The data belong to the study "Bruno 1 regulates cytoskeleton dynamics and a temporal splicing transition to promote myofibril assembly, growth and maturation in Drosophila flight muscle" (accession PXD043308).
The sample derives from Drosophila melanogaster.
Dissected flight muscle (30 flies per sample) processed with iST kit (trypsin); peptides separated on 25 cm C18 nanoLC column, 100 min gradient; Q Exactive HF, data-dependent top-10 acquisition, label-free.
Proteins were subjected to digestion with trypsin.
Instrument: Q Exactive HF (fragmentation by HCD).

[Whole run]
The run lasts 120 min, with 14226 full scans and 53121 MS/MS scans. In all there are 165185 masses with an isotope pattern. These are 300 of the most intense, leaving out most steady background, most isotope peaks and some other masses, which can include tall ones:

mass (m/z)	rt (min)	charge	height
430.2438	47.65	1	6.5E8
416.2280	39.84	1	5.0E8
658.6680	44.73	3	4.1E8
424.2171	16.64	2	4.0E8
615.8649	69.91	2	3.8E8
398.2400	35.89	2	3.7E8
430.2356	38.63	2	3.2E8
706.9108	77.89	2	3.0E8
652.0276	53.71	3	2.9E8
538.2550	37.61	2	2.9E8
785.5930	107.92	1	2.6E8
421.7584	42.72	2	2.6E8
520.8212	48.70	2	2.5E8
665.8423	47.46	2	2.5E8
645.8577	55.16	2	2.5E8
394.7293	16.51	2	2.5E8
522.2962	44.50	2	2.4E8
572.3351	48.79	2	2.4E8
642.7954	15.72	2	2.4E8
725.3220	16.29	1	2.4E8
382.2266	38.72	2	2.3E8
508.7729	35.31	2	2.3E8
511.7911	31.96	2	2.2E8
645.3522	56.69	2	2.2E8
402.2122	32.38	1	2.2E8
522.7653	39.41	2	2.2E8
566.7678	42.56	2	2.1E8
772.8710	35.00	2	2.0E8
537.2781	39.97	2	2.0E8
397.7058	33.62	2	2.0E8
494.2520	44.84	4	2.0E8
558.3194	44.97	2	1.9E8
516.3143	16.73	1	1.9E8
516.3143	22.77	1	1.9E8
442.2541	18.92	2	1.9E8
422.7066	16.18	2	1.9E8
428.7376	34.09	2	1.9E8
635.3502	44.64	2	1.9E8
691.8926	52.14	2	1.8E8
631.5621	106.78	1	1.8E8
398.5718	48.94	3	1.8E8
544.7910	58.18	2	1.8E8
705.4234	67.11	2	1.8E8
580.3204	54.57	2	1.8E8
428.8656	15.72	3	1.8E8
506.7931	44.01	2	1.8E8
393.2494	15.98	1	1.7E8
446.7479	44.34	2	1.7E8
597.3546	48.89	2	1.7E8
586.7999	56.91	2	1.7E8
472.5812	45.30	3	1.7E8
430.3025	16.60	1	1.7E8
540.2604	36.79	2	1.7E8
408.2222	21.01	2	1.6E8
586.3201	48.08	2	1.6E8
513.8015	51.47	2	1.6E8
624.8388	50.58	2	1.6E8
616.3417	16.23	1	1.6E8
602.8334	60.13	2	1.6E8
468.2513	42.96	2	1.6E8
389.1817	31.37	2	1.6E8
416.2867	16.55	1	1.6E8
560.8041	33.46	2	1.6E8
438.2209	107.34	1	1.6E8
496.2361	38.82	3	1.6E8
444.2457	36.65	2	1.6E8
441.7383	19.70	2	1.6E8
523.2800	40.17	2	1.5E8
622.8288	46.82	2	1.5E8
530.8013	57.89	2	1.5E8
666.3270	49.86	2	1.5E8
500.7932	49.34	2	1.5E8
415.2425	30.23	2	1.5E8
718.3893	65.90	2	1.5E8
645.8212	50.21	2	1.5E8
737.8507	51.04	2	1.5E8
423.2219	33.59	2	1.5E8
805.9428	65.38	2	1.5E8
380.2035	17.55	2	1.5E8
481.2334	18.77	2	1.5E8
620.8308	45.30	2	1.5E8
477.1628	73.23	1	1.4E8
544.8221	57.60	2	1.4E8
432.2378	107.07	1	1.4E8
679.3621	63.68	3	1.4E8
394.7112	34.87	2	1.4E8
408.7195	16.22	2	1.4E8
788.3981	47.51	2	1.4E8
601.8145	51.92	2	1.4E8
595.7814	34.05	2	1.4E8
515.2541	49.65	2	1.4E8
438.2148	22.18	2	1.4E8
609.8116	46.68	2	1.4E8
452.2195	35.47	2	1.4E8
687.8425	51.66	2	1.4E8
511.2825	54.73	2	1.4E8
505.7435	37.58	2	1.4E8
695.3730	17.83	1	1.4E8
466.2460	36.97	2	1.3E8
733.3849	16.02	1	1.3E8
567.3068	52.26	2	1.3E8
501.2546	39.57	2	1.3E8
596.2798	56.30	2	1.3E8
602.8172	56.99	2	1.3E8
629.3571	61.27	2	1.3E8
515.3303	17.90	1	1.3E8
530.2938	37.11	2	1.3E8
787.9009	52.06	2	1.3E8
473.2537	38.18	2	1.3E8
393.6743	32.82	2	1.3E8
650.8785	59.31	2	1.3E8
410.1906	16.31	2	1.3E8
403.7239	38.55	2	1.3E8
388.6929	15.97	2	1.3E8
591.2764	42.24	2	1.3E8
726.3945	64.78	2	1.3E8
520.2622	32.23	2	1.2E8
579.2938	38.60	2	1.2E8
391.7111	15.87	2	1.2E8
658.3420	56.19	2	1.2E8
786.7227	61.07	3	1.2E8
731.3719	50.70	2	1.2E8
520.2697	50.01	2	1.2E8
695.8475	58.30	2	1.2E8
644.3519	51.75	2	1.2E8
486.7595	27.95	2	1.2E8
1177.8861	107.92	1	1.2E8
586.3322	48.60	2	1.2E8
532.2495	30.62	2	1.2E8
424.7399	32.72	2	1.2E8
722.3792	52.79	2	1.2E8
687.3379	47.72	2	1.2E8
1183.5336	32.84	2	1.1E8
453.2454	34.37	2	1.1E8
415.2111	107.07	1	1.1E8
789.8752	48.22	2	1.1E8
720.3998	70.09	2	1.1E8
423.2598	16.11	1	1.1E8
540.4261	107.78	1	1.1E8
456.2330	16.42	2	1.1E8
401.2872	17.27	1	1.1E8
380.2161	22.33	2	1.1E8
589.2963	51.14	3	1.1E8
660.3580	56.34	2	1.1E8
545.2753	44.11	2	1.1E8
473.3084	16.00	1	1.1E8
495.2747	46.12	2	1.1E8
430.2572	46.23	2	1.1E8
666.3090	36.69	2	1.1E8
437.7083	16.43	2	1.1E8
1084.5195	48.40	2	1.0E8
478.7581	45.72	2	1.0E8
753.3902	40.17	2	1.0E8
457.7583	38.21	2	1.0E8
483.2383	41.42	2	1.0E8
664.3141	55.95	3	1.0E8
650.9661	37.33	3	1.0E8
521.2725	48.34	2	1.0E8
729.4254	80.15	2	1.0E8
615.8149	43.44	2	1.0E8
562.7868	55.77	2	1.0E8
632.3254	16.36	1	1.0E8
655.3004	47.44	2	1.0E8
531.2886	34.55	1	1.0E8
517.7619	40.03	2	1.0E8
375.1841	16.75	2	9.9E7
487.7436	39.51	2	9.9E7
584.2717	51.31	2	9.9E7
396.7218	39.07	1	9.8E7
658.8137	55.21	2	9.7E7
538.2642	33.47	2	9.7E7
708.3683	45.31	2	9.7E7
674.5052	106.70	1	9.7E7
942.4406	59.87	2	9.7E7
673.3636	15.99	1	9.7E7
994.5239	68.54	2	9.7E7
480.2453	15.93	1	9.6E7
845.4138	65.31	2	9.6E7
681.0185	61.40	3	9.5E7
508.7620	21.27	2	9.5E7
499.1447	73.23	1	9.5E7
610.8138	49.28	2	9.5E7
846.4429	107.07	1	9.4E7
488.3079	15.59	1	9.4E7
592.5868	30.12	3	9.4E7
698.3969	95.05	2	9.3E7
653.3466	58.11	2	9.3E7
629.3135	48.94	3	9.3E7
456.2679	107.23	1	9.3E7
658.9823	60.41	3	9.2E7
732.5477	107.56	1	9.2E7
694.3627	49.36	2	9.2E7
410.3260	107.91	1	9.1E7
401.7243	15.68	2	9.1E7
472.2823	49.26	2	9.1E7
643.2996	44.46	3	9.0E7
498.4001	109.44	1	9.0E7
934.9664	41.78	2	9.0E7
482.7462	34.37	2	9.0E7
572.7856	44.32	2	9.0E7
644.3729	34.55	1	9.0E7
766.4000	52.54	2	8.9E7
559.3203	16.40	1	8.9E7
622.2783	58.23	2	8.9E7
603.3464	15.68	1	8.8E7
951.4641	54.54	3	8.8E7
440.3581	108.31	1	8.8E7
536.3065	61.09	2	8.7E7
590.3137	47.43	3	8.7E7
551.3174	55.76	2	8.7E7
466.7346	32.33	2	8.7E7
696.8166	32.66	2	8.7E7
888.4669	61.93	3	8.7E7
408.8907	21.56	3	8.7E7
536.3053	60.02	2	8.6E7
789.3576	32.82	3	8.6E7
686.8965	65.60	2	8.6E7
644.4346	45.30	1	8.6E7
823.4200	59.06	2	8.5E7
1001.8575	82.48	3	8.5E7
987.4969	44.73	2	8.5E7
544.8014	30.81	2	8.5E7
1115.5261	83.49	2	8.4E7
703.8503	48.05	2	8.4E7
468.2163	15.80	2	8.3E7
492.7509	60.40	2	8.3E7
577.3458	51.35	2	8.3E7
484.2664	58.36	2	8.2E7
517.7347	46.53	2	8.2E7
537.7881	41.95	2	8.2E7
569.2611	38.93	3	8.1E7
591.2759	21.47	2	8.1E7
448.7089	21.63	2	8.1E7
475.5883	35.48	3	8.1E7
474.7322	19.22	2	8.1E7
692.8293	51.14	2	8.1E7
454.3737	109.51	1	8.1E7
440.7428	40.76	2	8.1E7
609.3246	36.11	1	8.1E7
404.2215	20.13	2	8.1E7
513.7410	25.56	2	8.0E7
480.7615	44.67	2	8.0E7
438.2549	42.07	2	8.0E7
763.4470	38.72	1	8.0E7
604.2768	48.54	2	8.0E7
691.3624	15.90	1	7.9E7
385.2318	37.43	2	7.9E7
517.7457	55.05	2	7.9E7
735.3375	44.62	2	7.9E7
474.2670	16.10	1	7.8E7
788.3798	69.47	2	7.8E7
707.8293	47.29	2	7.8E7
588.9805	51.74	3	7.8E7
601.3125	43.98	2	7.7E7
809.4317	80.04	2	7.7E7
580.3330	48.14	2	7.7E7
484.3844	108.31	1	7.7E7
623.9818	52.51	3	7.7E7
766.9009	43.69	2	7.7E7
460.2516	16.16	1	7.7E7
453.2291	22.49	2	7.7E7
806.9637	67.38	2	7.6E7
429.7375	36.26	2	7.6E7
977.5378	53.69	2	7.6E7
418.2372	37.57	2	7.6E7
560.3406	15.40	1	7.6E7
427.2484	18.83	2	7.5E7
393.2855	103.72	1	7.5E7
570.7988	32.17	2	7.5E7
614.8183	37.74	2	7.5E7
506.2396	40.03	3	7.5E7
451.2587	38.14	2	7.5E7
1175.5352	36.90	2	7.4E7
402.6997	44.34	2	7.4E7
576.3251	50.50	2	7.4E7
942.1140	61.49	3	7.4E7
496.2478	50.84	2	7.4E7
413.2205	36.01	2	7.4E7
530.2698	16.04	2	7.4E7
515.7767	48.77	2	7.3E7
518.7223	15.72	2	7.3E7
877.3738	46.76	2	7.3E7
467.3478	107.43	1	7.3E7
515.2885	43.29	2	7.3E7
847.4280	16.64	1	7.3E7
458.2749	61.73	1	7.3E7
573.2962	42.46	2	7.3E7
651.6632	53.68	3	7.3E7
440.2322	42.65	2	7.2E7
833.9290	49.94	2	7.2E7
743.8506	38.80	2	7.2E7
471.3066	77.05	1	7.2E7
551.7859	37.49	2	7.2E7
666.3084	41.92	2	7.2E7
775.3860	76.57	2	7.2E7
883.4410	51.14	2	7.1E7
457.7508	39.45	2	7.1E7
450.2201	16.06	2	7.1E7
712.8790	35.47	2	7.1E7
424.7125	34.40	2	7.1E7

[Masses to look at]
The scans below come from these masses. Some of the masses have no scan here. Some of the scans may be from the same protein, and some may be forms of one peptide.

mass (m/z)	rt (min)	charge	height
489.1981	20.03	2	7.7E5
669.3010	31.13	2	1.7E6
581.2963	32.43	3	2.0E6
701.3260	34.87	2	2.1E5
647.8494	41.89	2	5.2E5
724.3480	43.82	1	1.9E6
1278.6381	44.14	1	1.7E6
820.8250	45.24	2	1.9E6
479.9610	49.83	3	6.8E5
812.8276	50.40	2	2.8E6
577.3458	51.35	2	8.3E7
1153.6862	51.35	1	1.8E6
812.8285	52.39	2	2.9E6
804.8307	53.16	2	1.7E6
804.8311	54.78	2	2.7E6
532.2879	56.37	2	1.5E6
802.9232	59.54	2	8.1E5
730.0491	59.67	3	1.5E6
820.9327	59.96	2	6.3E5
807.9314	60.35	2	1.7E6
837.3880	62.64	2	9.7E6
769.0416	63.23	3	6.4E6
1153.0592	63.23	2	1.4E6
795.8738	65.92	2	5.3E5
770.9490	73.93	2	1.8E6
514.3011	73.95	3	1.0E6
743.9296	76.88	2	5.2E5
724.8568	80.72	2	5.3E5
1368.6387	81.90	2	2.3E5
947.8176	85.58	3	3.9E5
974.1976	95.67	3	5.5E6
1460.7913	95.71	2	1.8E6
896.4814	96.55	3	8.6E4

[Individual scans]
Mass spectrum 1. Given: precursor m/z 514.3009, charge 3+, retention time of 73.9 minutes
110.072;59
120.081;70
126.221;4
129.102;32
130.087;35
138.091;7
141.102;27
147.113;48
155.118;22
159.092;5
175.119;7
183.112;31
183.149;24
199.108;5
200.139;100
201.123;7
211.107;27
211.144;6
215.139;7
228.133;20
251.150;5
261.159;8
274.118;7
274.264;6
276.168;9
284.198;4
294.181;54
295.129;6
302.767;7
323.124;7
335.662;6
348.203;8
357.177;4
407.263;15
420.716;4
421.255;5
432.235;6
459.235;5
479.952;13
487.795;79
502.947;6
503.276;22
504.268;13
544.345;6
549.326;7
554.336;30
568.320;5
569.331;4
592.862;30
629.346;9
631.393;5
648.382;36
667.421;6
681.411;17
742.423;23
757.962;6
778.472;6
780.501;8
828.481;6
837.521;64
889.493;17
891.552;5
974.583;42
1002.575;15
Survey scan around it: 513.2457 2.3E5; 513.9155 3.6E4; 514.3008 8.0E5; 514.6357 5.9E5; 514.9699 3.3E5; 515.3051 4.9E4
Match: NLEPIHGLIFLFK
Probability correct: 99%
Peak annotations: 110.072 is Imm-H, 120.081 is Imm-F, 129.102 is y1-H2O, 130.087 is y1-NH3, 147.113 is y1, 183.149 is int PI-CO, 200.139 is a2, 211.107 is b2-NH3, 211.144 is int PI, 228.133 is b2, 251.150 is int IH, 261.159 is int IF, 284.198 is int GLI, 294.181 is y2, 348.203 is int PIH, 357.177 is b3, 407.263 is y3, 421.255 is int IHGL, 487.795 is y8++, 544.345 is y9++, 554.336 is y4, 592.862 is y10++, 631.393 is int PIHGLI, 648.382 is y11-H2O++, 667.421 is y5, 780.501 is y6, 837.521 is y7, 974.583 is y8

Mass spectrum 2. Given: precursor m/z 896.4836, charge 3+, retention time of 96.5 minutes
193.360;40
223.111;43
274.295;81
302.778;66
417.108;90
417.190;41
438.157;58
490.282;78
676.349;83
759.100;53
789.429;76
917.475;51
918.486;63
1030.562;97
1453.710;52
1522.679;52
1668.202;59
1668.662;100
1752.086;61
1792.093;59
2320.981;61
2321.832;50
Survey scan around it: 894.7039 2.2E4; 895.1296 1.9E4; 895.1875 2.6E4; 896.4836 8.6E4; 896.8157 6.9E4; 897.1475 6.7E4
Match: VIQLFEQHSALDYIIQLADMAIR
Probability correct: 60%
Other possibilities: anything else [40%]
Peak annotations: 490.282 is y4, 676.349 is y6, 789.429 is y7, 917.475 is y8, 1030.562 is y9

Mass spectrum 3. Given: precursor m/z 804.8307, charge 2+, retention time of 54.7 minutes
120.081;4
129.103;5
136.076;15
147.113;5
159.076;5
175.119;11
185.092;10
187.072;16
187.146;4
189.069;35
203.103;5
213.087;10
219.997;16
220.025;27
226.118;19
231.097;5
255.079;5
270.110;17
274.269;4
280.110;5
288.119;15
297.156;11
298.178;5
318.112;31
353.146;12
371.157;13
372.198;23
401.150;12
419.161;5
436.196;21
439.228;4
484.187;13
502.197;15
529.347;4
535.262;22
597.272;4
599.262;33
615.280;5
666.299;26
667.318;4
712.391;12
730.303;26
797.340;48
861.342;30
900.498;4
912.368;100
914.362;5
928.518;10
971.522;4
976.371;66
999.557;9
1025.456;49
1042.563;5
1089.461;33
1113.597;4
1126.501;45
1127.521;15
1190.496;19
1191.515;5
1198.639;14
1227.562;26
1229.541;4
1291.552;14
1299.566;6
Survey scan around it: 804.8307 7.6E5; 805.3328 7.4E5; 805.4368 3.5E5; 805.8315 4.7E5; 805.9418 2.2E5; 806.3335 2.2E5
Match: MGETTIDMMYGGM(ox)R
Probability correct: 99%
Peak annotations: 136.076 is Imm-Y, 175.119 is y1, 189.069 is b2, 270.110 is int GET-H2O, 288.119 is int GET, 318.112 is b3, 372.198 is y4-CH4SO, 401.150 is b4-H2O, 419.161 is b4, 436.196 is y4, 502.197 is b5-H2O, 535.262 is y5-CH4SO, 599.262 is y5, 615.280 is b6-H2O, 730.303 is y6, 797.340 is y7-CH4SO, 861.342 is y7, 912.368 is y8-CH4SO, 976.371 is y8, 1025.456 is y9-CH4SO, 1089.461 is y9, 1126.501 is y10-CH4SO, 1190.496 is y10, 1291.552 is y11

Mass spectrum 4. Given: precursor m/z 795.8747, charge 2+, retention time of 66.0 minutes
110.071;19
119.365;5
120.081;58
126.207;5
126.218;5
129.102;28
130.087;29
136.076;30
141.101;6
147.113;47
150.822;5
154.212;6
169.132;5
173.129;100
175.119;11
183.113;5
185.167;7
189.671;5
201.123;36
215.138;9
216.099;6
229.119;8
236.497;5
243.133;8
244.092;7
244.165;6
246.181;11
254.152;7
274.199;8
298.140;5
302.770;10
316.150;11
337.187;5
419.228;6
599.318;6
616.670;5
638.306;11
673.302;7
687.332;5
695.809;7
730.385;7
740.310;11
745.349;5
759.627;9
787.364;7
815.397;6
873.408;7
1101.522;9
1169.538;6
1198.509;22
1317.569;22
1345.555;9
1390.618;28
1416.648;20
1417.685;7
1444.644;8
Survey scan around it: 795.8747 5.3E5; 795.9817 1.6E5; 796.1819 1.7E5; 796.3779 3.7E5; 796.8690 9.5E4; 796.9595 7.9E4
Match: SIDSSLDWSANFVK with a sodium ion in place of a proton (+21.982 Da); the site is not settled
Probability correct: 90%
Peak annotations: 120.081 is Imm-F, 129.102 is y1-H2O, 130.087 is y1-NH3, 147.113 is y1, 173.129 is a2, 183.113 is b2-H2O, 201.123 is b2, 229.119 is int ID, 246.181 is y2, 298.140 is b3-H2O, 316.150 is b3, 638.306 is y11++, 695.809 is y12++, 740.310 is b7, 787.364 is precursor-NH3++, 1101.522 is y9, 1198.509 is b11, 1317.569 is a12, 1345.555 is b12, 1390.618 is y12, 1444.644 is b13

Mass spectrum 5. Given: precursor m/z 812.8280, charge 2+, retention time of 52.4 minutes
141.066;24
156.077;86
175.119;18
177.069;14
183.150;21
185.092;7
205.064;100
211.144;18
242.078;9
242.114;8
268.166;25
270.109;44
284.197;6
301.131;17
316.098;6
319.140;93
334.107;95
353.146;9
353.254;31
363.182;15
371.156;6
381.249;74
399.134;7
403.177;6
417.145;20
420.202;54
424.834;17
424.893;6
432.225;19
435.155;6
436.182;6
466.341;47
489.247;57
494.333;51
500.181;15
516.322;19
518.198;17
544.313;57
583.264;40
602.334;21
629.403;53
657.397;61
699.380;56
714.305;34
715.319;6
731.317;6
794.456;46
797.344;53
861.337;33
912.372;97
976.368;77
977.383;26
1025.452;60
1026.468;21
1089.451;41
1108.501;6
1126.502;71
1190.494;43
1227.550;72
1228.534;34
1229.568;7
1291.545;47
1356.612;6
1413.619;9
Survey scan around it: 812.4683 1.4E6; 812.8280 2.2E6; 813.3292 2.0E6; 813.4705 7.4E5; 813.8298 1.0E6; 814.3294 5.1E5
Compared with scan 3, this peptide measures about 15.99 Da heavier. Recurring here: scan 3's y1, y7, y8, y9, y10 and y11. Moved by the same mass: scan 3's b2 to 205.064, b3 to 334.107, b4 to 435.155.
Match: M(ox)GETTIDM(ox)MYGGMR
Probability correct: 98%
Peak annotations: 141.066 is b2-CH4SO, 175.119 is y1, 177.069 is a2, 205.064 is b2, 270.109 is b3-CH4SO, 316.098 is b3-H2O, 334.107 is b3, 363.182 is y3, 371.156 is b4-CH4SO, 403.177 is y4-NH3, 417.145 is b4-H2O, 420.202 is y4, 435.155 is b4, 583.264 is y5, 714.305 is y6, 797.344 is y7-CH4SO, 861.337 is y7, 912.372 is y8-CH4SO, 976.368 is y8, 1025.452 is y9-CH4SO, 1089.451 is y9, 1126.502 is y10-CH4SO, 1190.494 is y10, 1227.550 is y11-CH4SO, 1291.545 is y11, 1413.619 is y13-CH4SO

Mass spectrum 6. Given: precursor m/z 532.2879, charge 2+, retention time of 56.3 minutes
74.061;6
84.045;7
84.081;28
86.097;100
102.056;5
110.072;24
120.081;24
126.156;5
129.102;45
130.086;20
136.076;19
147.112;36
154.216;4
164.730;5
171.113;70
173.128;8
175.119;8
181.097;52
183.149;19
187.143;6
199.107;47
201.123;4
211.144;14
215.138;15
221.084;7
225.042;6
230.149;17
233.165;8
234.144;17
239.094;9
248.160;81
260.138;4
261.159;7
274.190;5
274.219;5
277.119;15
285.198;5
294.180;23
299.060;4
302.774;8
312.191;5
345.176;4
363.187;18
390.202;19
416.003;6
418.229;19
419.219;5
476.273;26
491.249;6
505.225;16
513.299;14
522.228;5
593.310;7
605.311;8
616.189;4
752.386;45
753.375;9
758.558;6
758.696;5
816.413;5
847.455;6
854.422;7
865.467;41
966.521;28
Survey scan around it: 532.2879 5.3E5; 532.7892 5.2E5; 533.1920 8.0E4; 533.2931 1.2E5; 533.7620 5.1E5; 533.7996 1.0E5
Match: PTLFELDTK
Probability correct: 99%
Peak annotations: 74.061 is Imm-T, 84.045 is Imm-E-H2O, 84.081 is Imm-K-NH3, 86.097 is Imm-L/I, 102.056 is Imm-E, 120.081 is Imm-F, 129.102 is y1-H2O, 130.086 is y1-NH3, 147.112 is y1, 171.113 is a2, 181.097 is b2-H2O, 187.143 is int TL-CO, 199.107 is b2, 215.138 is int TL, 230.149 is y2-H2O, 233.165 is int LF-CO, 248.160 is y2, 261.159 is int LF, 277.119 is int FE, 294.180 is b3-H2O, 312.191 is b3, 345.176 is y3-H2O, 363.187 is y3, 390.202 is int LFE, 476.273 is y4, 491.249 is int TLFE, 505.225 is int FELD, 605.311 is y5, 752.386 is y6, 816.413 is b7, 847.455 is y7-H2O, 865.467 is y7, 966.521 is y8

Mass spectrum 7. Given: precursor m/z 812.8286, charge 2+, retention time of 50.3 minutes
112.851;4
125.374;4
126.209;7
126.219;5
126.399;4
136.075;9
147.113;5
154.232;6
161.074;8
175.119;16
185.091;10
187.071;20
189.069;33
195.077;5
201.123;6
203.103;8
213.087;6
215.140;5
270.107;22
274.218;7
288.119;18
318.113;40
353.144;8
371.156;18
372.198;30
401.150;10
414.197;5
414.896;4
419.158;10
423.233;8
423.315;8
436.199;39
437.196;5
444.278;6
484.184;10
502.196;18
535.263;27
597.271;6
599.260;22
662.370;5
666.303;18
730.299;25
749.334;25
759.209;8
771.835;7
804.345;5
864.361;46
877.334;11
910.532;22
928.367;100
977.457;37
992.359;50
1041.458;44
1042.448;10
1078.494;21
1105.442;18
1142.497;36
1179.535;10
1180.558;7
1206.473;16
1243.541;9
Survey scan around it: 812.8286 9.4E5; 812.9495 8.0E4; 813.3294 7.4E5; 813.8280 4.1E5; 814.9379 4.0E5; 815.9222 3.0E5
Compared with scan 3, this peptide measures about 16.00 Da heavier. Recurring here: that scan's b2, b3, b4, y1, y4, y5 and y6. Shifted by that mass: that scan's y7 to 877.334, y8 to 992.359, y9 to 1105.442, y10 to 1206.473.
Match: MGETTIDM(ox)MYGGM(ox)R
Probability correct: 95%
Peak annotations: 136.075 is Imm-Y, 161.074 is a2, 175.119 is y1, 189.069 is b2, 270.107 is int GET-H2O, 288.119 is int GET, 318.113 is b3, 372.198 is y4-CH4SO, 401.150 is b4-H2O, 419.158 is b4, 436.199 is y4, 502.196 is b5-H2O, 535.263 is y5-CH4SO, 599.260 is y5, 666.303 is y6-CH4SO, 730.299 is y6, 877.334 is y7, 928.367 is y8-CH4SO, 992.359 is y8, 1105.442 is y9, 1142.497 is y10-CH4SO, 1206.473 is y10, 1243.541 is y11-CH4SO

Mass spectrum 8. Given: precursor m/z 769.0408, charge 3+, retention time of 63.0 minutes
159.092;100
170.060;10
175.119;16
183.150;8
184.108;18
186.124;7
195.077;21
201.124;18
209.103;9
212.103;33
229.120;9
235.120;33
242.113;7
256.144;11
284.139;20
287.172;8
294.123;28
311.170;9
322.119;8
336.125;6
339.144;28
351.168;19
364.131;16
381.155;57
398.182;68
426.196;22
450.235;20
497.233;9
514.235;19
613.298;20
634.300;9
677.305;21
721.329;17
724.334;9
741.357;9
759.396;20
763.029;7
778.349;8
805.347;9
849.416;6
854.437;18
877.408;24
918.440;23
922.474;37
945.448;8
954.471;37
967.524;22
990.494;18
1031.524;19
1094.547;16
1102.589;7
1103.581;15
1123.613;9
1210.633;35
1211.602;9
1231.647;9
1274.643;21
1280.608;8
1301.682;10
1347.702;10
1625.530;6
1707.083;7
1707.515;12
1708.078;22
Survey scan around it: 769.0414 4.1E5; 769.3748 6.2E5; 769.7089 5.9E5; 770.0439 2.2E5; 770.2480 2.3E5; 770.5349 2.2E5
Match: NPWPNVDAHSGVLLQYYGM(ox)K
Probability correct: 90%
Peak annotations: 159.092 is Imm-W, 184.108 is a2, 195.077 is b2-NH3, 209.103 is int AH, 212.103 is b2, 256.144 is int PW-CO, 284.139 is int PW, 287.172 is y3-CH4SO, 311.170 is int PNV, 351.168 is y3, 381.155 is b3-NH3, 398.182 is b3, 426.196 is int PNVD, 450.235 is y4-CH4SO, 497.233 is int PNVDA, 514.235 is y4, 613.298 is y5-CH4SO, 677.305 is y5, 741.357 is y6-CH4SO, 763.029 is precursor-H2O+++, 805.347 is y6, 854.437 is y7-CH4SO, 918.440 is y7, 922.474 is y17-CH4SO++, 954.471 is y17++, 967.524 is y8-CH4SO, 1031.524 is y8, 1123.613 is y10-CH4SO, 1274.643 is y11, 1347.702 is y12-CH4SO

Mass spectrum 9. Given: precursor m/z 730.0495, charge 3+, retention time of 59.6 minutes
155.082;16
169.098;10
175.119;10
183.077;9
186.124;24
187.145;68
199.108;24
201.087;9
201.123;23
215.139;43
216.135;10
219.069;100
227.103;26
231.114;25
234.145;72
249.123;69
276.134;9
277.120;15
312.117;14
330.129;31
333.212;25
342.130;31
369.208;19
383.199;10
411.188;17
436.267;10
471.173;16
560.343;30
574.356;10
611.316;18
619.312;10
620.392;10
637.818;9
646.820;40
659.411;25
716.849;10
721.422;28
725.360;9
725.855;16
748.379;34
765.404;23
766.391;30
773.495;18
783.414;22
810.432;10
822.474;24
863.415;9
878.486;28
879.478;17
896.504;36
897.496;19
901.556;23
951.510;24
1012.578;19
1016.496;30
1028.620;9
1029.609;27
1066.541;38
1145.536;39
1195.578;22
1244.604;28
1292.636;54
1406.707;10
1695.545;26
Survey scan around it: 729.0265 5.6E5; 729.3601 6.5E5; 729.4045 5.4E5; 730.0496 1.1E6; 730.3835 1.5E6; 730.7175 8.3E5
Match: EFALK(cam)HLPEDETFQLVSK
Probability correct: 50%
Other possibilities: EFALKH(cam)LPEDETFQLVSK [20%]; anything else [30%]
Same sequence; the site is what is uncertain.
Peak annotations (first sequence): 199.108 is int PE-CO, 215.139 is y4-NH3++, 216.135 is y2-H2O, 227.103 is int PE, 234.145 is y2, 249.123 is a2, 276.134 is int FQ, 277.120 is b2, 333.212 is y3, 342.130 is int PED, 383.199 is b6-H2O++, 436.267 is int LK(cam)H, 471.173 is int PEDE, 574.356 is y5, 619.312 is b10++, 637.818 is y11-H2O++, 646.820 is y11++, 721.422 is y6, 725.360 is b12-H2O++, 725.855 is b12-NH3++, 765.404 is b6-H2O, 766.391 is b6-NH3, 783.414 is b6, 822.474 is y7, 863.415 is b14-NH3++, 878.486 is b7-H2O, 879.478 is b7-NH3, 896.504 is b7, 951.510 is y8, 1066.541 is y9, 1195.578 is y10, 1292.636 is y11

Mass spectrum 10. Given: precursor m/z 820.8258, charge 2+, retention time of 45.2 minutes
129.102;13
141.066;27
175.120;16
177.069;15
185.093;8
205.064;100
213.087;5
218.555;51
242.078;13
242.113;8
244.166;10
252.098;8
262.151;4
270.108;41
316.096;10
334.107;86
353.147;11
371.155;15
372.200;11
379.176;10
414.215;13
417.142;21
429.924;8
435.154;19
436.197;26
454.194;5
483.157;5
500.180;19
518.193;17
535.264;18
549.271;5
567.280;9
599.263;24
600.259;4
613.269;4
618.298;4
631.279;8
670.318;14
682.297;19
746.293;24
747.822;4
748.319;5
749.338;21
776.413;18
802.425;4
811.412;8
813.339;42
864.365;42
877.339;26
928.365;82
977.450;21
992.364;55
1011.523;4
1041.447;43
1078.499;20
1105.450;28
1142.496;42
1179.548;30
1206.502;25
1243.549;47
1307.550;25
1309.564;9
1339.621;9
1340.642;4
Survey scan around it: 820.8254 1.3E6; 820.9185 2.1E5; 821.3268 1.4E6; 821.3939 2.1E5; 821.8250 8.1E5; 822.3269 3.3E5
Compared with scan 7, the neutral mass is about 15.99 Da heavier. The peaks in common include scan 7's y1, y7, y8 and y9. Shifted by that mass: scan 7's b2 to 205.064, b3 to 334.107, b4 to 435.154, y6 to 746.293.
Match: M(ox)GETTIDMM(diox)YGGMR
Probability correct: 60%
Other possibilities: M(ox)GETTIDMMYGGM(diox)R [25%]; anything else [15%]
Same sequence; the site is what is uncertain.
Peak annotations (first sequence): 141.066 is b2-CH4SO, 175.120 is y1, 177.069 is a2, 205.064 is b2, 270.108 is b3-CH4SO, 316.096 is b3-H2O, 334.107 is b3, 371.155 is b4-CH4SO, 417.142 is b4-H2O, 435.154 is b4, 518.193 is b5-H2O, 631.279 is b6-H2O, 746.293 is y6, 877.339 is y7, 992.364 is y8, 1105.450 is y9, 1206.502 is y10, 1307.550 is y11

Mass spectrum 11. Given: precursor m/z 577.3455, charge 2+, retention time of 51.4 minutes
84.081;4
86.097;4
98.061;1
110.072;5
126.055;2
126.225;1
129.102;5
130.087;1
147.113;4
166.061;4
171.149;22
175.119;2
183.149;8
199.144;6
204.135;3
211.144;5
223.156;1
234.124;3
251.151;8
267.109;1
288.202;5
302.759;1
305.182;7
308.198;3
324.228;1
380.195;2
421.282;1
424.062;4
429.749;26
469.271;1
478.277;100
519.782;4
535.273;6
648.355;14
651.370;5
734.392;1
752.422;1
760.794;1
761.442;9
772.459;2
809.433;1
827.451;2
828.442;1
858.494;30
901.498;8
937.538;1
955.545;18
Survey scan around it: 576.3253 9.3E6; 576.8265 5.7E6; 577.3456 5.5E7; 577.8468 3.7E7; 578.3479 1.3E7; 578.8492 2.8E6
Match: VVPPILTETGK
Probability correct: 99%
Peak annotations: 84.081 is Imm-K-NH3, 86.097 is Imm-L/I, 129.102 is y1-H2O, 130.087 is y1-NH3, 147.113 is y1, 171.149 is a2, 183.149 is int PI-CO, 199.144 is b2, 204.135 is y2, 211.144 is int PI, 305.182 is y3, 308.198 is int PPI, 324.228 is int PIL, 421.282 is int PPIL, 429.749 is y8++, 469.271 is y9-H2O++, 478.277 is y9++, 535.273 is y5, 648.355 is y6, 651.370 is int PPILTE, 761.442 is y7, 858.494 is y8, 937.538 is y9-H2O, 955.545 is y9

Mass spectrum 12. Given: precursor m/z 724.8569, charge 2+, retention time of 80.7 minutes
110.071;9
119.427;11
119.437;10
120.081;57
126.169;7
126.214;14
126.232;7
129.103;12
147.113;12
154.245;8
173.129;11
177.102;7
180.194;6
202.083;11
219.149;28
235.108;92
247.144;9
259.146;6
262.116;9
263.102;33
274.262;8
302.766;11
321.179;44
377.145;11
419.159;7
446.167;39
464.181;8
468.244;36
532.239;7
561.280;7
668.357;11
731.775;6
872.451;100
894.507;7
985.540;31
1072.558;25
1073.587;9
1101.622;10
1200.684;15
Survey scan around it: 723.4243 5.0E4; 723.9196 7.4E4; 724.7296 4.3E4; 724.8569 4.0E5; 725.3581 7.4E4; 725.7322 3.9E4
Match: DFNSLFGSIFSSK
Probability correct: 99%
Peak annotations: 120.081 is Imm-F, 129.103 is y1-H2O, 147.113 is y1, 202.083 is int NS, 235.108 is a2, 262.116 is int FN, 263.102 is b2, 321.179 is y3, 377.145 is b3, 446.167 is b4-H2O, 464.181 is b4, 468.244 is y4, 668.357 is y6, 872.451 is y8, 985.540 is y9, 1072.558 is y10

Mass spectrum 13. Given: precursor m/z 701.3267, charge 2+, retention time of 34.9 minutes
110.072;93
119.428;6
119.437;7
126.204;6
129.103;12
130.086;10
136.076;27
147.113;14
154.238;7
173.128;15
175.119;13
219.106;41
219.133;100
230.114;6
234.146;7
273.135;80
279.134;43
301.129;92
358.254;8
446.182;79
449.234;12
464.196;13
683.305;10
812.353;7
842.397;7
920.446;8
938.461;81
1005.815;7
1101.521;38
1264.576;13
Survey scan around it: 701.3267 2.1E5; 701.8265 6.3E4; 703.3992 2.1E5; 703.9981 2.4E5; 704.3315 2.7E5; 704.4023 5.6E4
Match: HYYPGTAYSQSK
Probability correct: 99%
Peak annotations: 110.072 is Imm-H, 129.103 is y1-H2O, 130.086 is y1-NH3, 136.076 is Imm-Y, 147.113 is y1, 230.114 is int GTA, 234.146 is y2, 273.135 is a2, 301.129 is b2, 446.182 is b3-H2O, 449.234 is y4, 464.196 is b3, 920.446 is y9-H2O, 938.461 is y9, 1101.521 is y10, 1264.576 is y11

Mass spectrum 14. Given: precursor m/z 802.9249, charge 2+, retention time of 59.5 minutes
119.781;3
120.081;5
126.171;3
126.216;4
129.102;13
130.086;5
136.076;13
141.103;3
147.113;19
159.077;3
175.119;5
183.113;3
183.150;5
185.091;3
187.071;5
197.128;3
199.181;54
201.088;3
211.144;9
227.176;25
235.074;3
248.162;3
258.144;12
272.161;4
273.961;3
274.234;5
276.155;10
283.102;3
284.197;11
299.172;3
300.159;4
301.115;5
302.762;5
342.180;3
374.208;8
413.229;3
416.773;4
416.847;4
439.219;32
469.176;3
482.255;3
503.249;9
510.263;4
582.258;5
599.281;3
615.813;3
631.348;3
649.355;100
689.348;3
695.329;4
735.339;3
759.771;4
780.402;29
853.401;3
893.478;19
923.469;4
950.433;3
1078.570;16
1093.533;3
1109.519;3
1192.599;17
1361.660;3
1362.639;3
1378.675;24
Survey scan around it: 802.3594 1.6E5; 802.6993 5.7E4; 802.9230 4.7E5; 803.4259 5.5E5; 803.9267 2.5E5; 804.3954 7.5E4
Match: ILGENGQLMPIYEK
Probability correct: 99%
Peak annotations: 129.102 is y1-H2O, 130.086 is y1-NH3, 136.076 is Imm-Y, 147.113 is y1, 159.077 is int GE-CO, 183.150 is int PI-CO, 187.071 is int GE, 199.181 is a2, 211.144 is int PI, 227.176 is b2, 258.144 is y2-H2O, 276.155 is y2, 283.102 is int GEN-H2O, 284.197 is b3, 299.172 is int GQL, 301.115 is int GEN, 374.208 is int PIY, 439.219 is y3, 503.249 is int PIYE, 510.263 is b5-NH3, 631.348 is y5-H2O, 649.355 is y5, 695.329 is b7-NH3, 780.402 is y6, 893.478 is y7, 1078.570 is y9, 1192.599 is y10, 1361.660 is y12-NH3, 1378.675 is y12

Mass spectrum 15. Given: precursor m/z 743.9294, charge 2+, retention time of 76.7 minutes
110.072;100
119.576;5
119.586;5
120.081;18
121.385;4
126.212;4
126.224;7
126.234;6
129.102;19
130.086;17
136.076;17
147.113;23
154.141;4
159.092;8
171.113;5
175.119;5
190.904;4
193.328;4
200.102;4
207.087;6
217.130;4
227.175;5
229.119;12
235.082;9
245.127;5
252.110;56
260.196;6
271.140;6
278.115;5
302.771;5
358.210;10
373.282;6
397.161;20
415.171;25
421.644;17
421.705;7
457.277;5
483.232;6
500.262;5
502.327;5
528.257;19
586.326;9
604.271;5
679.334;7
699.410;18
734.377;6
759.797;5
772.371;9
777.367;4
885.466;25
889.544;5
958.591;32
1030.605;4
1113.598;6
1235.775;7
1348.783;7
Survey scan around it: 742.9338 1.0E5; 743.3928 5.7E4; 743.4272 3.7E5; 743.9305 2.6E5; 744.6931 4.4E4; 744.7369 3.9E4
Match: HNYLPFIVELLK via the M+1 peak
Probability correct: 99%
Peak annotations: 110.072 is Imm-H, 120.081 is Imm-F, 129.102 is y1-H2O, 130.086 is y1-NH3, 136.076 is Imm-Y, 147.113 is y1, 227.175 is int LL, 229.119 is int VE, 235.082 is b2-NH3, 245.127 is int PF, 252.110 is b2, 260.196 is y2, 278.115 is int NY, 358.210 is int LPF, 373.282 is y3, 397.161 is b3-H2O, 415.171 is b3, 500.262 is a4, 502.327 is y4, 528.257 is b4, 586.326 is int PFIVE, 699.410 is int PFIVEL, 772.371 is b6, 885.466 is b7, 958.591 is y8, 1348.783 is y11

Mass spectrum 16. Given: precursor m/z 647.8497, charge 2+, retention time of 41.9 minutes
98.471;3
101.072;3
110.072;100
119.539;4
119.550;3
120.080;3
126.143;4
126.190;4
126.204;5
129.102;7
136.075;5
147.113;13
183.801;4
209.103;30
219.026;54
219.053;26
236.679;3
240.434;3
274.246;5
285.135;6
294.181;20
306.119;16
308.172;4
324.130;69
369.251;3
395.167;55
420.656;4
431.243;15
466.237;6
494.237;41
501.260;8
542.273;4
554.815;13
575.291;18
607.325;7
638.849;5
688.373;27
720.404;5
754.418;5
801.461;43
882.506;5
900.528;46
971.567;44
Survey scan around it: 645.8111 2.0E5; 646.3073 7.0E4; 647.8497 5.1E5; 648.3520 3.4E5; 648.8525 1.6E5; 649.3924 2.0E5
Match: DAHAVIIGSHFK
Probability correct: 99%
Peak annotations: 110.072 is Imm-H, 120.080 is Imm-F, 129.102 is y1-H2O, 147.113 is y1, 209.103 is int AH, 285.135 is int HF, 294.181 is y2, 306.119 is b3-H2O, 308.172 is int HAV, 324.130 is b3, 395.167 is b4, 431.243 is y3, 466.237 is a5, 494.237 is b5, 501.260 is b10++, 554.815 is y10++, 575.291 is y5, 607.325 is b6, 638.849 is precursor-H2O++, 688.373 is y6, 720.404 is b7, 801.461 is y7, 900.528 is y8, 971.567 is y9

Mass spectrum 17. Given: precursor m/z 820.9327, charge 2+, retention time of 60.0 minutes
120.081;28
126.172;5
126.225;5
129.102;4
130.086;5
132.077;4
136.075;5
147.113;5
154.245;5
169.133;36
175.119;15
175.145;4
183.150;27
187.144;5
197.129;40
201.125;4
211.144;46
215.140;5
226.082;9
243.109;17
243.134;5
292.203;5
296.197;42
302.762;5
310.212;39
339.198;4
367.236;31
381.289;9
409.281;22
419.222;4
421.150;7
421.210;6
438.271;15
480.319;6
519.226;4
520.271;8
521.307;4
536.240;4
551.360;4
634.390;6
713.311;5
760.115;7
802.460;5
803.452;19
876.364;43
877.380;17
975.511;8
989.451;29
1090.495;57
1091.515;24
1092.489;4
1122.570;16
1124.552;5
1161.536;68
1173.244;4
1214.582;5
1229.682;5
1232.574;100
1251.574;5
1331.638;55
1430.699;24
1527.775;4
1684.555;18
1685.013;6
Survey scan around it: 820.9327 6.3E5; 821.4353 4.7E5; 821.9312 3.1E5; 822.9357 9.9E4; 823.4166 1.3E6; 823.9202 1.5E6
Match: LPVVAATIYC(cam)NTYR
Probability correct: 90%
Peak annotations: 136.075 is Imm-Y, 169.133 is int PV-CO, 175.119 is y1, 183.150 is a2, 187.144 is int TI-CO, 197.129 is int PV, 211.144 is b2, 215.140 is int TI, 292.203 is b3-H2O, 296.197 is int PVV, 310.212 is b3, 367.236 is int PVVA, 381.289 is a4, 409.281 is b4, 438.271 is int PVVAA, 480.319 is b5, 536.240 is y4-NH3, 551.360 is b6, 634.390 is b7-H2O, 713.311 is y5, 876.364 is y6, 989.451 is y7, 1090.495 is y8, 1161.536 is y9, 1232.574 is y10, 1331.638 is y11, 1430.699 is y12, 1527.775 is y13

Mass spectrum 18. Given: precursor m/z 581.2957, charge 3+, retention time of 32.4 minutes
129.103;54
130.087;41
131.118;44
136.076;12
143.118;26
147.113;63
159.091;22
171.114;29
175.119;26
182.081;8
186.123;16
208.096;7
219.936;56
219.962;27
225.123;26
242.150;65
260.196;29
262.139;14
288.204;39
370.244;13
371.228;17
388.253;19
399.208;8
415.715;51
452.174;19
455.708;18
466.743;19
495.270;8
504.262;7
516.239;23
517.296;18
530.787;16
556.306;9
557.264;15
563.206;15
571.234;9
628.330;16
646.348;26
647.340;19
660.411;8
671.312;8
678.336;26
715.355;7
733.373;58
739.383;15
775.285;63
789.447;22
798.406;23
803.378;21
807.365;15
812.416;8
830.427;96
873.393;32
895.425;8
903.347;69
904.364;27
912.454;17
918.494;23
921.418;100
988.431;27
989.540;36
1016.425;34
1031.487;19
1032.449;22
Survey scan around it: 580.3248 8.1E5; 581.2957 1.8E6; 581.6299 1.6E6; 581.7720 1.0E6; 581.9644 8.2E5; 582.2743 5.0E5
Match: LQK(cam)EAGNNPSEEQLK
Probability correct: 65%
Other possibilities: LQKE(cam)AGNNPSEEQLK [10%]; anything else [25%]
Same sequence; the site is what is uncertain.
Peak annotations (first sequence): 129.103 is y1-H2O, 130.087 is y1-NH3, 147.113 is y1, 225.123 is b2-NH3, 242.150 is b2, 260.196 is y2, 370.244 is y3-H2O, 371.228 is y3-NH3, 388.253 is y3, 415.715 is y7++, 517.296 is y4, 556.306 is b4, 571.234 is int PSEEQ, 628.330 is y5-H2O, 646.348 is y5, 715.355 is y6-H2O, 733.373 is y6, 798.406 is b7, 812.416 is y7-H2O, 830.427 is y7, 895.425 is b8-NH3, 912.454 is b8

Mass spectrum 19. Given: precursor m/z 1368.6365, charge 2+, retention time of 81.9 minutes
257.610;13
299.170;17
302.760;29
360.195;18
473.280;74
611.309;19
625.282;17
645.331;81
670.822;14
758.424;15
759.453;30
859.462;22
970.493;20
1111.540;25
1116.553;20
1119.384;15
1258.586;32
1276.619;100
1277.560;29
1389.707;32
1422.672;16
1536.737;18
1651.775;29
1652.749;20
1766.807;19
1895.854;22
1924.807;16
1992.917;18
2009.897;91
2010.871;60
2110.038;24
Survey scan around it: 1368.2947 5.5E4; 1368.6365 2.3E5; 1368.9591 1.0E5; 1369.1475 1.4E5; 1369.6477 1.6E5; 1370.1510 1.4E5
Match: NALTDLVNEDDFIC(cam)QETLGDLGQR
Probability correct: 90%
Peak annotations: 299.170 is b3, 360.195 is y3, 473.280 is y4, 611.309 is b6-NH3, 645.331 is y6, 758.424 is y7, 859.462 is y8, 970.493 is b9, 1111.540 is y19++, 1116.553 is y10, 1258.586 is y11-H2O, 1276.619 is y11, 1536.737 is y13, 1651.775 is y14, 1766.807 is y15, 1895.854 is y16, 2009.897 is y17

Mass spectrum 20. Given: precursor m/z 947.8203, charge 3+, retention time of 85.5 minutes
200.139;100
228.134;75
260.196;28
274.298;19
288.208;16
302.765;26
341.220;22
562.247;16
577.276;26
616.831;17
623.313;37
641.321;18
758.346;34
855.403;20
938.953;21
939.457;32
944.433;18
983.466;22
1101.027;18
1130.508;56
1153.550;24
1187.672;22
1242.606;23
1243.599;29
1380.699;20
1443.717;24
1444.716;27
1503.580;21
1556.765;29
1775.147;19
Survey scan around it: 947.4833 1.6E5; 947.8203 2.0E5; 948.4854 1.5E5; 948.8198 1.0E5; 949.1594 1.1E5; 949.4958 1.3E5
Match: QVINNAC(cam)ATQAILSLLM(ox)NLDHEDIK via the M+1 peak
Probability correct: 85%
Other possibilities: anything else [15%]
Peak annotations: 200.139 is a2, 228.134 is b2, 260.196 is y2, 341.220 is b3, 623.313 is b6-NH3, 641.321 is y5, 983.466 is y8, 1130.508 is y9, 1153.550 is b11-H2O, 1243.599 is y10, 1380.699 is b13-NH3, 1443.717 is y12, 1444.716 is y12 isotope

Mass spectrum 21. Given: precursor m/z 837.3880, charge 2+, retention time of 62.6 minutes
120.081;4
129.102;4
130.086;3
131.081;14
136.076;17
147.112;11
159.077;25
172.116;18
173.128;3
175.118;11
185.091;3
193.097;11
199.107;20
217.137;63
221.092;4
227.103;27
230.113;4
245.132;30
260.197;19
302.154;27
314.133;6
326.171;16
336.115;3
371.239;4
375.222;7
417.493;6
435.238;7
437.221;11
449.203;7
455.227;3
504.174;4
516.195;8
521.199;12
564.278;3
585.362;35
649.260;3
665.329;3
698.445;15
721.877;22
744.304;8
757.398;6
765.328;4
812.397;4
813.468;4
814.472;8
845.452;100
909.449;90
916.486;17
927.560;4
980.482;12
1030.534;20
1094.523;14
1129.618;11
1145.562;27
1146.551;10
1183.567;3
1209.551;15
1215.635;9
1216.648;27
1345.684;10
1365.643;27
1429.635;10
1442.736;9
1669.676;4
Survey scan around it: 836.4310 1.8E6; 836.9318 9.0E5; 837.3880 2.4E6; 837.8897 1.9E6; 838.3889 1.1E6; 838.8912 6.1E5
Match: MLGYDNAPFTELM(ox)R
Probability correct: 99%
Peak annotations: 120.081 is Imm-F, 136.076 is Imm-Y, 175.118 is y1, 217.137 is a2, 245.132 is b2, 302.154 is b3, 336.115 is int GYD, 371.239 is y3-CH4SO, 435.238 is y3, 449.203 is int LGYD, 455.227 is y7++, 564.278 is y4, 665.329 is y5, 765.328 is b7, 812.397 is y6, 845.452 is y7-CH4SO, 909.449 is y7, 916.486 is y8-CH4SO, 980.482 is y8, 1030.534 is y9-CH4SO, 1094.523 is y9, 1145.562 is y10-CH4SO, 1209.551 is y10, 1365.643 is y12-CH4SO, 1429.635 is y12

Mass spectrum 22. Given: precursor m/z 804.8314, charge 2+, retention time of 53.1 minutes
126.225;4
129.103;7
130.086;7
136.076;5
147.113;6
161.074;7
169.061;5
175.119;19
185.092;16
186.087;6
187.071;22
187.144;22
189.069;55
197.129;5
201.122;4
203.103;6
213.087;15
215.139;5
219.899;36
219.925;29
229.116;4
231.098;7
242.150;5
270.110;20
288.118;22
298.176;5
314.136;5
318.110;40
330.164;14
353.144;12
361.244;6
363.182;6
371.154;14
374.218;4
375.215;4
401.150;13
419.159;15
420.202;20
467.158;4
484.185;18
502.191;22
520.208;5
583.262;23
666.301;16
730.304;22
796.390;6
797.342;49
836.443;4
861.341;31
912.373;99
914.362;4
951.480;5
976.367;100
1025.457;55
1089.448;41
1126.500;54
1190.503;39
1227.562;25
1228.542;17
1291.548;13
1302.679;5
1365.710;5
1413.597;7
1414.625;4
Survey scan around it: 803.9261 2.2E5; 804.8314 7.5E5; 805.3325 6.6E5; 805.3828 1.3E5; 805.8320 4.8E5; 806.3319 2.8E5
Same precursor as scan 3, but 2 min earlier. A modification may sit on another residue here, which would move the fragments between the two sites. The peaks in common include scan 3's b4, y1, y6, y7, y8, y9, y10 and y11.
Match: MGETTIDMM(ox)YGGMR
Probability correct: 95%
Peak annotations: 136.076 is Imm-Y, 161.074 is a2, 169.061 is int GE-H2O, 175.119 is y1, 185.092 is int TT-H2O, 187.071 is int GE, 187.144 is int TI-CO, 189.069 is b2, 197.129 is int TI-H2O, 201.122 is int ID-CO, 203.103 is int TT, 213.087 is int ET-H2O, 215.139 is int TI, 229.116 is int ID, 231.098 is int ET, 270.110 is int GET-H2O, 288.118 is int GET, 318.110 is b3, 330.164 is int TID, 363.182 is y3, 401.150 is b4-H2O, 419.159 is b4, 420.202 is y4, 502.191 is b5-H2O, 520.208 is b5, 583.262 is y5, 666.301 is y6-CH4SO, 730.304 is y6, 797.342 is y7-CH4SO, 861.341 is y7, 912.373 is y8-CH4SO, 976.367 is y8, 1025.457 is y9-CH4SO, 1089.448 is y9, 1126.500 is y10-CH4SO, 1190.503 is y10, 1291.548 is y11

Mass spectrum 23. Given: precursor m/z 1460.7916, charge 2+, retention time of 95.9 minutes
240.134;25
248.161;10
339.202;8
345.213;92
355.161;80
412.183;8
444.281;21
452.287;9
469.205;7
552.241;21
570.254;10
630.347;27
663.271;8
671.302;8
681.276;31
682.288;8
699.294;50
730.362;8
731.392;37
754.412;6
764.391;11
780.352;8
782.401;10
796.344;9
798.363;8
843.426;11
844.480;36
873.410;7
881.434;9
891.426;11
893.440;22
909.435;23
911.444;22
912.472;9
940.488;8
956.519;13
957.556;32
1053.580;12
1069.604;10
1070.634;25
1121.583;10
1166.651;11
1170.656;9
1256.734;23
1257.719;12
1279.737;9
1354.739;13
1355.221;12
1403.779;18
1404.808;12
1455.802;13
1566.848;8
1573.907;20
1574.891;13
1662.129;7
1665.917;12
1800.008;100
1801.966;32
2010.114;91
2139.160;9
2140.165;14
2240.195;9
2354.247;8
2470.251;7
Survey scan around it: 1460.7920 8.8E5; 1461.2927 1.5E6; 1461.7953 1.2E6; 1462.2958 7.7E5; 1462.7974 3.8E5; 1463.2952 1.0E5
Match: VLPAADGGTEPLPEGLFWLLLTGEVPTK
Probability correct: 99%
Peak annotations: 240.134 is int PAA, 248.161 is y2, 345.213 is y3, 355.161 is int PAAD, 412.183 is int PAADG, 444.281 is y4, 452.287 is b5, 469.205 is int PAADGG, 630.347 is y6, 731.392 is y7, 754.412 is a9, 764.391 is b9-H2O, 782.401 is b9, 844.480 is y8, 893.440 is b10-H2O, 911.444 is b10, 957.556 is y9, 1070.634 is y10, 1121.583 is b12, 1256.734 is y11, 1354.739 is y26++, 1403.779 is y12, 1573.907 is y14, 1800.008 is y16, 2010.114 is y18, 2139.160 is y19, 2140.165 is y19 isotope, 2240.195 is y20, 2354.247 is y22

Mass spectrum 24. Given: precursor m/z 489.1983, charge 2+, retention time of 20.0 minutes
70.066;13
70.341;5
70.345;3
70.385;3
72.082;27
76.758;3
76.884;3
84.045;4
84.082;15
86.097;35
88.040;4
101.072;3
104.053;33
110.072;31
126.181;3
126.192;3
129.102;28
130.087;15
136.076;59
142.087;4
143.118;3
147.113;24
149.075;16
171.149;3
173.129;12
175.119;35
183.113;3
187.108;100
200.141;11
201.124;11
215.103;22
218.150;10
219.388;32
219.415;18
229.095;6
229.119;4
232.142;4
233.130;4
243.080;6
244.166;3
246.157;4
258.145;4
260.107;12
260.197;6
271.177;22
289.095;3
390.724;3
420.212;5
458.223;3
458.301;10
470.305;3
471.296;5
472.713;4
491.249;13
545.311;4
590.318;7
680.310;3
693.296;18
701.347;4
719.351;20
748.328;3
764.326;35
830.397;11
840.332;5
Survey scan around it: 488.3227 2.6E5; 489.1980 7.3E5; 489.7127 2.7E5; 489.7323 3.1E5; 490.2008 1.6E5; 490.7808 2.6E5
Match: HC(cam)DGEFGR
Probability correct: 50%
Other possibilities: anything else [50%]
Peak annotations: 84.045 is Imm-E-H2O, 88.040 is Imm-D, 110.072 is Imm-H, 175.119 is y1, 232.142 is y2, 680.310 is y6, 840.332 is y7

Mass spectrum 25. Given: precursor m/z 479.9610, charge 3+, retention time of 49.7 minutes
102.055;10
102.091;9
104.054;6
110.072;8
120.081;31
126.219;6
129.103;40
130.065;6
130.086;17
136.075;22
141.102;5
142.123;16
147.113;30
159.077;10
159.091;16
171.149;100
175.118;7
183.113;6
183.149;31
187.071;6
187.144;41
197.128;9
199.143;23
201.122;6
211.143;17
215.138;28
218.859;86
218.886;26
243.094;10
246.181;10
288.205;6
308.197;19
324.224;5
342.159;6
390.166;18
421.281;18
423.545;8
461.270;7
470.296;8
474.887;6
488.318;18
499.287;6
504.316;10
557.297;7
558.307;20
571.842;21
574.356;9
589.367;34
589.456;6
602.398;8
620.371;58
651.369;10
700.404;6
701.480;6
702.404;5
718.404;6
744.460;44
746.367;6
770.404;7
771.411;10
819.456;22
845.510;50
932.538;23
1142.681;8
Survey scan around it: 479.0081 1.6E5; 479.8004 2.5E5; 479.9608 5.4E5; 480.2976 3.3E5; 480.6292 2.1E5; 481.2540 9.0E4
Compared with scan 11, the neutral mass is about 284.18 Da heavier. Recurring here: that scan's b2 and y1. Moved by the same mass: that scan's y2 to 488.318 (y4 here), y3 to 589.367 (y5 here), y5 to 819.456 (y7 here), y6 to 932.538 (y8 here), y8 to 1142.681 (y10 here).
Match: VVPPILTETGK(cam)VK
Probability correct: 75%
Other possibilities: anything else [25%]
Peak annotations: 102.055 is Imm-E, 129.103 is y1-H2O, 130.086 is y1-NH3, 147.113 is y1, 171.149 is a2, 199.143 is b2, 246.181 is y2, 308.197 is int PPI, 421.281 is int PPIL, 488.318 is y4, 571.842 is y10++, 589.367 is y5, 620.371 is y11++, 651.369 is int PPILTE, 700.404 is y6-H2O, 718.404 is y6, 819.456 is y7, 932.538 is y8, 1142.681 is y10

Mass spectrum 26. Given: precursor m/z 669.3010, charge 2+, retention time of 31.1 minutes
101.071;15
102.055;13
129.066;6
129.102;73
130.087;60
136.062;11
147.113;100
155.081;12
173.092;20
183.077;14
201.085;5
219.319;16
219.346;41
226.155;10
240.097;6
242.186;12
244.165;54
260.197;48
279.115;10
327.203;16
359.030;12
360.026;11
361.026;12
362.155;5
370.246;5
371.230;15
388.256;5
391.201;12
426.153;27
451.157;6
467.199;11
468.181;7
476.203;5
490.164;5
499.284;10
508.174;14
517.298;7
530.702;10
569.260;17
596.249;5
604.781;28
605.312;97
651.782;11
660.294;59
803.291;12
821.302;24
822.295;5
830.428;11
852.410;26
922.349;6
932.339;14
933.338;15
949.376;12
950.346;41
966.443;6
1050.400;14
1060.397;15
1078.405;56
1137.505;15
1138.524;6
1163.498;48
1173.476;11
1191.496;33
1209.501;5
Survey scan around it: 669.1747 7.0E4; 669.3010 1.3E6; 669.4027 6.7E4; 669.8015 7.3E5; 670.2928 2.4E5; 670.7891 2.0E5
Match: EAGNNPSEEQLK, carrying a sodium ion in place of a proton (+21.982 Da) at an undetermined site
Probability correct: 90%
Peak annotations: 101.071 is Imm-Q, 102.055 is a1, 129.066 is int AG, 129.102 is y1-H2O, 130.087 is y1-NH3, 147.113 is y1, 173.092 is a2, 183.077 is b2-H2O, 201.085 is b2, 240.097 is b3-H2O, 242.186 is y2-H2O, 260.197 is y2, 370.246 is y3-H2O, 371.230 is y3-NH3, 388.256 is y3, 468.181 is b5-H2O, 499.284 is y4-H2O, 517.298 is y4, 569.260 is y10++, 604.781 is y11++, 660.294 is precursor-H2O++, 803.291 is b8-H2O, 821.302 is b8, 852.410 is y7, 922.349 is a9, 932.339 is b9-H2O, 933.338 is b9-H2O isotope, 950.346 is b9, 966.443 is y8, 1060.397 is b10-H2O, 1078.405 is b10, 1137.505 is y10, 1163.498 is a11, 1173.476 is b11-H2O, 1191.496 is b11

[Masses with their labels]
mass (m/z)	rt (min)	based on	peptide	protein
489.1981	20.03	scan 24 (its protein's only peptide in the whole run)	HC(cam)DGEFGR (only a guess)	Uncharacterized protein, isoform I (M9PGK3), if the peptide is right (rests on one peptide)
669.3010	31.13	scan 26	EAGNNPSEEQLK with a sodium ion in place of a proton (+21.982 Da); the site is not settled	Cs1
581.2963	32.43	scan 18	LQK(cam)EAGNNPSEEQLK (uncertain)	Cs1, if the peptide is right
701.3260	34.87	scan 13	HYYPGTAYSQSK	Ppdh
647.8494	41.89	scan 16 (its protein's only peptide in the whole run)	DAHAVIIGSHFK	RE70135p1 (G2J633) (rests on one peptide)
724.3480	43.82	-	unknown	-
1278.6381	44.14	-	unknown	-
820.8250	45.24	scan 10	M(ox)GETTIDMM(diox)YGGMR (site uncertain)	Cs1
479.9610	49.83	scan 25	VVPPILTETGK(cam)VK (uncertain)	Cs1, if the peptide is right
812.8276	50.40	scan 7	MGETTIDM(ox)MYGGM(ox)R	Cs1
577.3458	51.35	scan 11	VVPPILTETGK	Cs1
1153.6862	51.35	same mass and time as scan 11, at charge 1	VVPPILTETGK	Cs1
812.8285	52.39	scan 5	M(ox)GETTIDM(ox)MYGGMR	Cs1
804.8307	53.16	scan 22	MGETTIDMM(ox)YGGMR	Cs1
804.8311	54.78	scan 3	MGETTIDMMYGGM(ox)R	Cs1
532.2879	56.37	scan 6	PTLFELDTK	Uch-L5
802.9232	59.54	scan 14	ILGENGQLMPIYEK	Uch-L5
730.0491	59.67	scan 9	EFALK(cam)HLPEDETFQLVSK (uncertain)	Cs1, if the peptide is right
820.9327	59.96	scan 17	LPVVAATIYC(cam)NTYR	Cs1
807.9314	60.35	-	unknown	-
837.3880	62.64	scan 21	MLGYDNAPFTELM(ox)R	Cs1
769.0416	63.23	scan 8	NPWPNVDAHSGVLLQYYGM(ox)K	Cs1
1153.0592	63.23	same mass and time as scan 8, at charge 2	NPWPNVDAHSGVLLQYYGM(ox)K	Cs1
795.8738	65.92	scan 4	SIDSSLDWSANFVK with a sodium ion in place of a proton (+21.982 Da); the site is not settled	Cs1
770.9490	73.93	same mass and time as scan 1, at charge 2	NLEPIHGLIFLFK	Uch-L5
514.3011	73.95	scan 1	NLEPIHGLIFLFK	Uch-L5
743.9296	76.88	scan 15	HNYLPFIVELLK via the M+1 peak	Uch-L5
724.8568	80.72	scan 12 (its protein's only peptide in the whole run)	DFNSLFGSIFSSK	GH09510p (Q9VSK1) (rests on one peptide)
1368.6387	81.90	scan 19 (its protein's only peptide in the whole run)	NALTDLVNEDDFIC(cam)QETLGDLGQR	Abp1 (rests on one peptide)
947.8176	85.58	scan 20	QVINNAC(cam)ATQAILSLLM(ox)NLDHEDIK via the M+1 peak	Uch-L5
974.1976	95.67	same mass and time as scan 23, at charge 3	VLPAADGGTEPLPEGLFWLLLTGEVPTK	Cs1
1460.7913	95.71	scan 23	VLPAADGGTEPLPEGLFWLLLTGEVPTK	Cs1
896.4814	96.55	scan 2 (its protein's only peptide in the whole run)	VIQLFEQHSALDYIIQLADMAIR (uncertain)	Nup160, if the peptide is right (rests on one peptide)

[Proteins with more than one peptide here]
- Scans 1, 6, 14, 15 and 20: 5 peptides of Ubiquitin carboxyl-terminal hydrolase (Uch-L5, Q9XZ61). These scans cover residues 45-57, 80-104, 144-152 and 281-306 of its 324 residues.
- Scans 3, 4, 5, 7, 8, 10, 11, 17, 21, 22, 23 and 26: 8 peptides of Probable citrate synthase, mitochondrial (Cs1, Q9W401). These scans cover residues 61-74, 105-132, 210-223, 230-257, 319-330, 384-394 and 397-416 of its 464 residues. Scans 9, 18 and 25 may belong here too.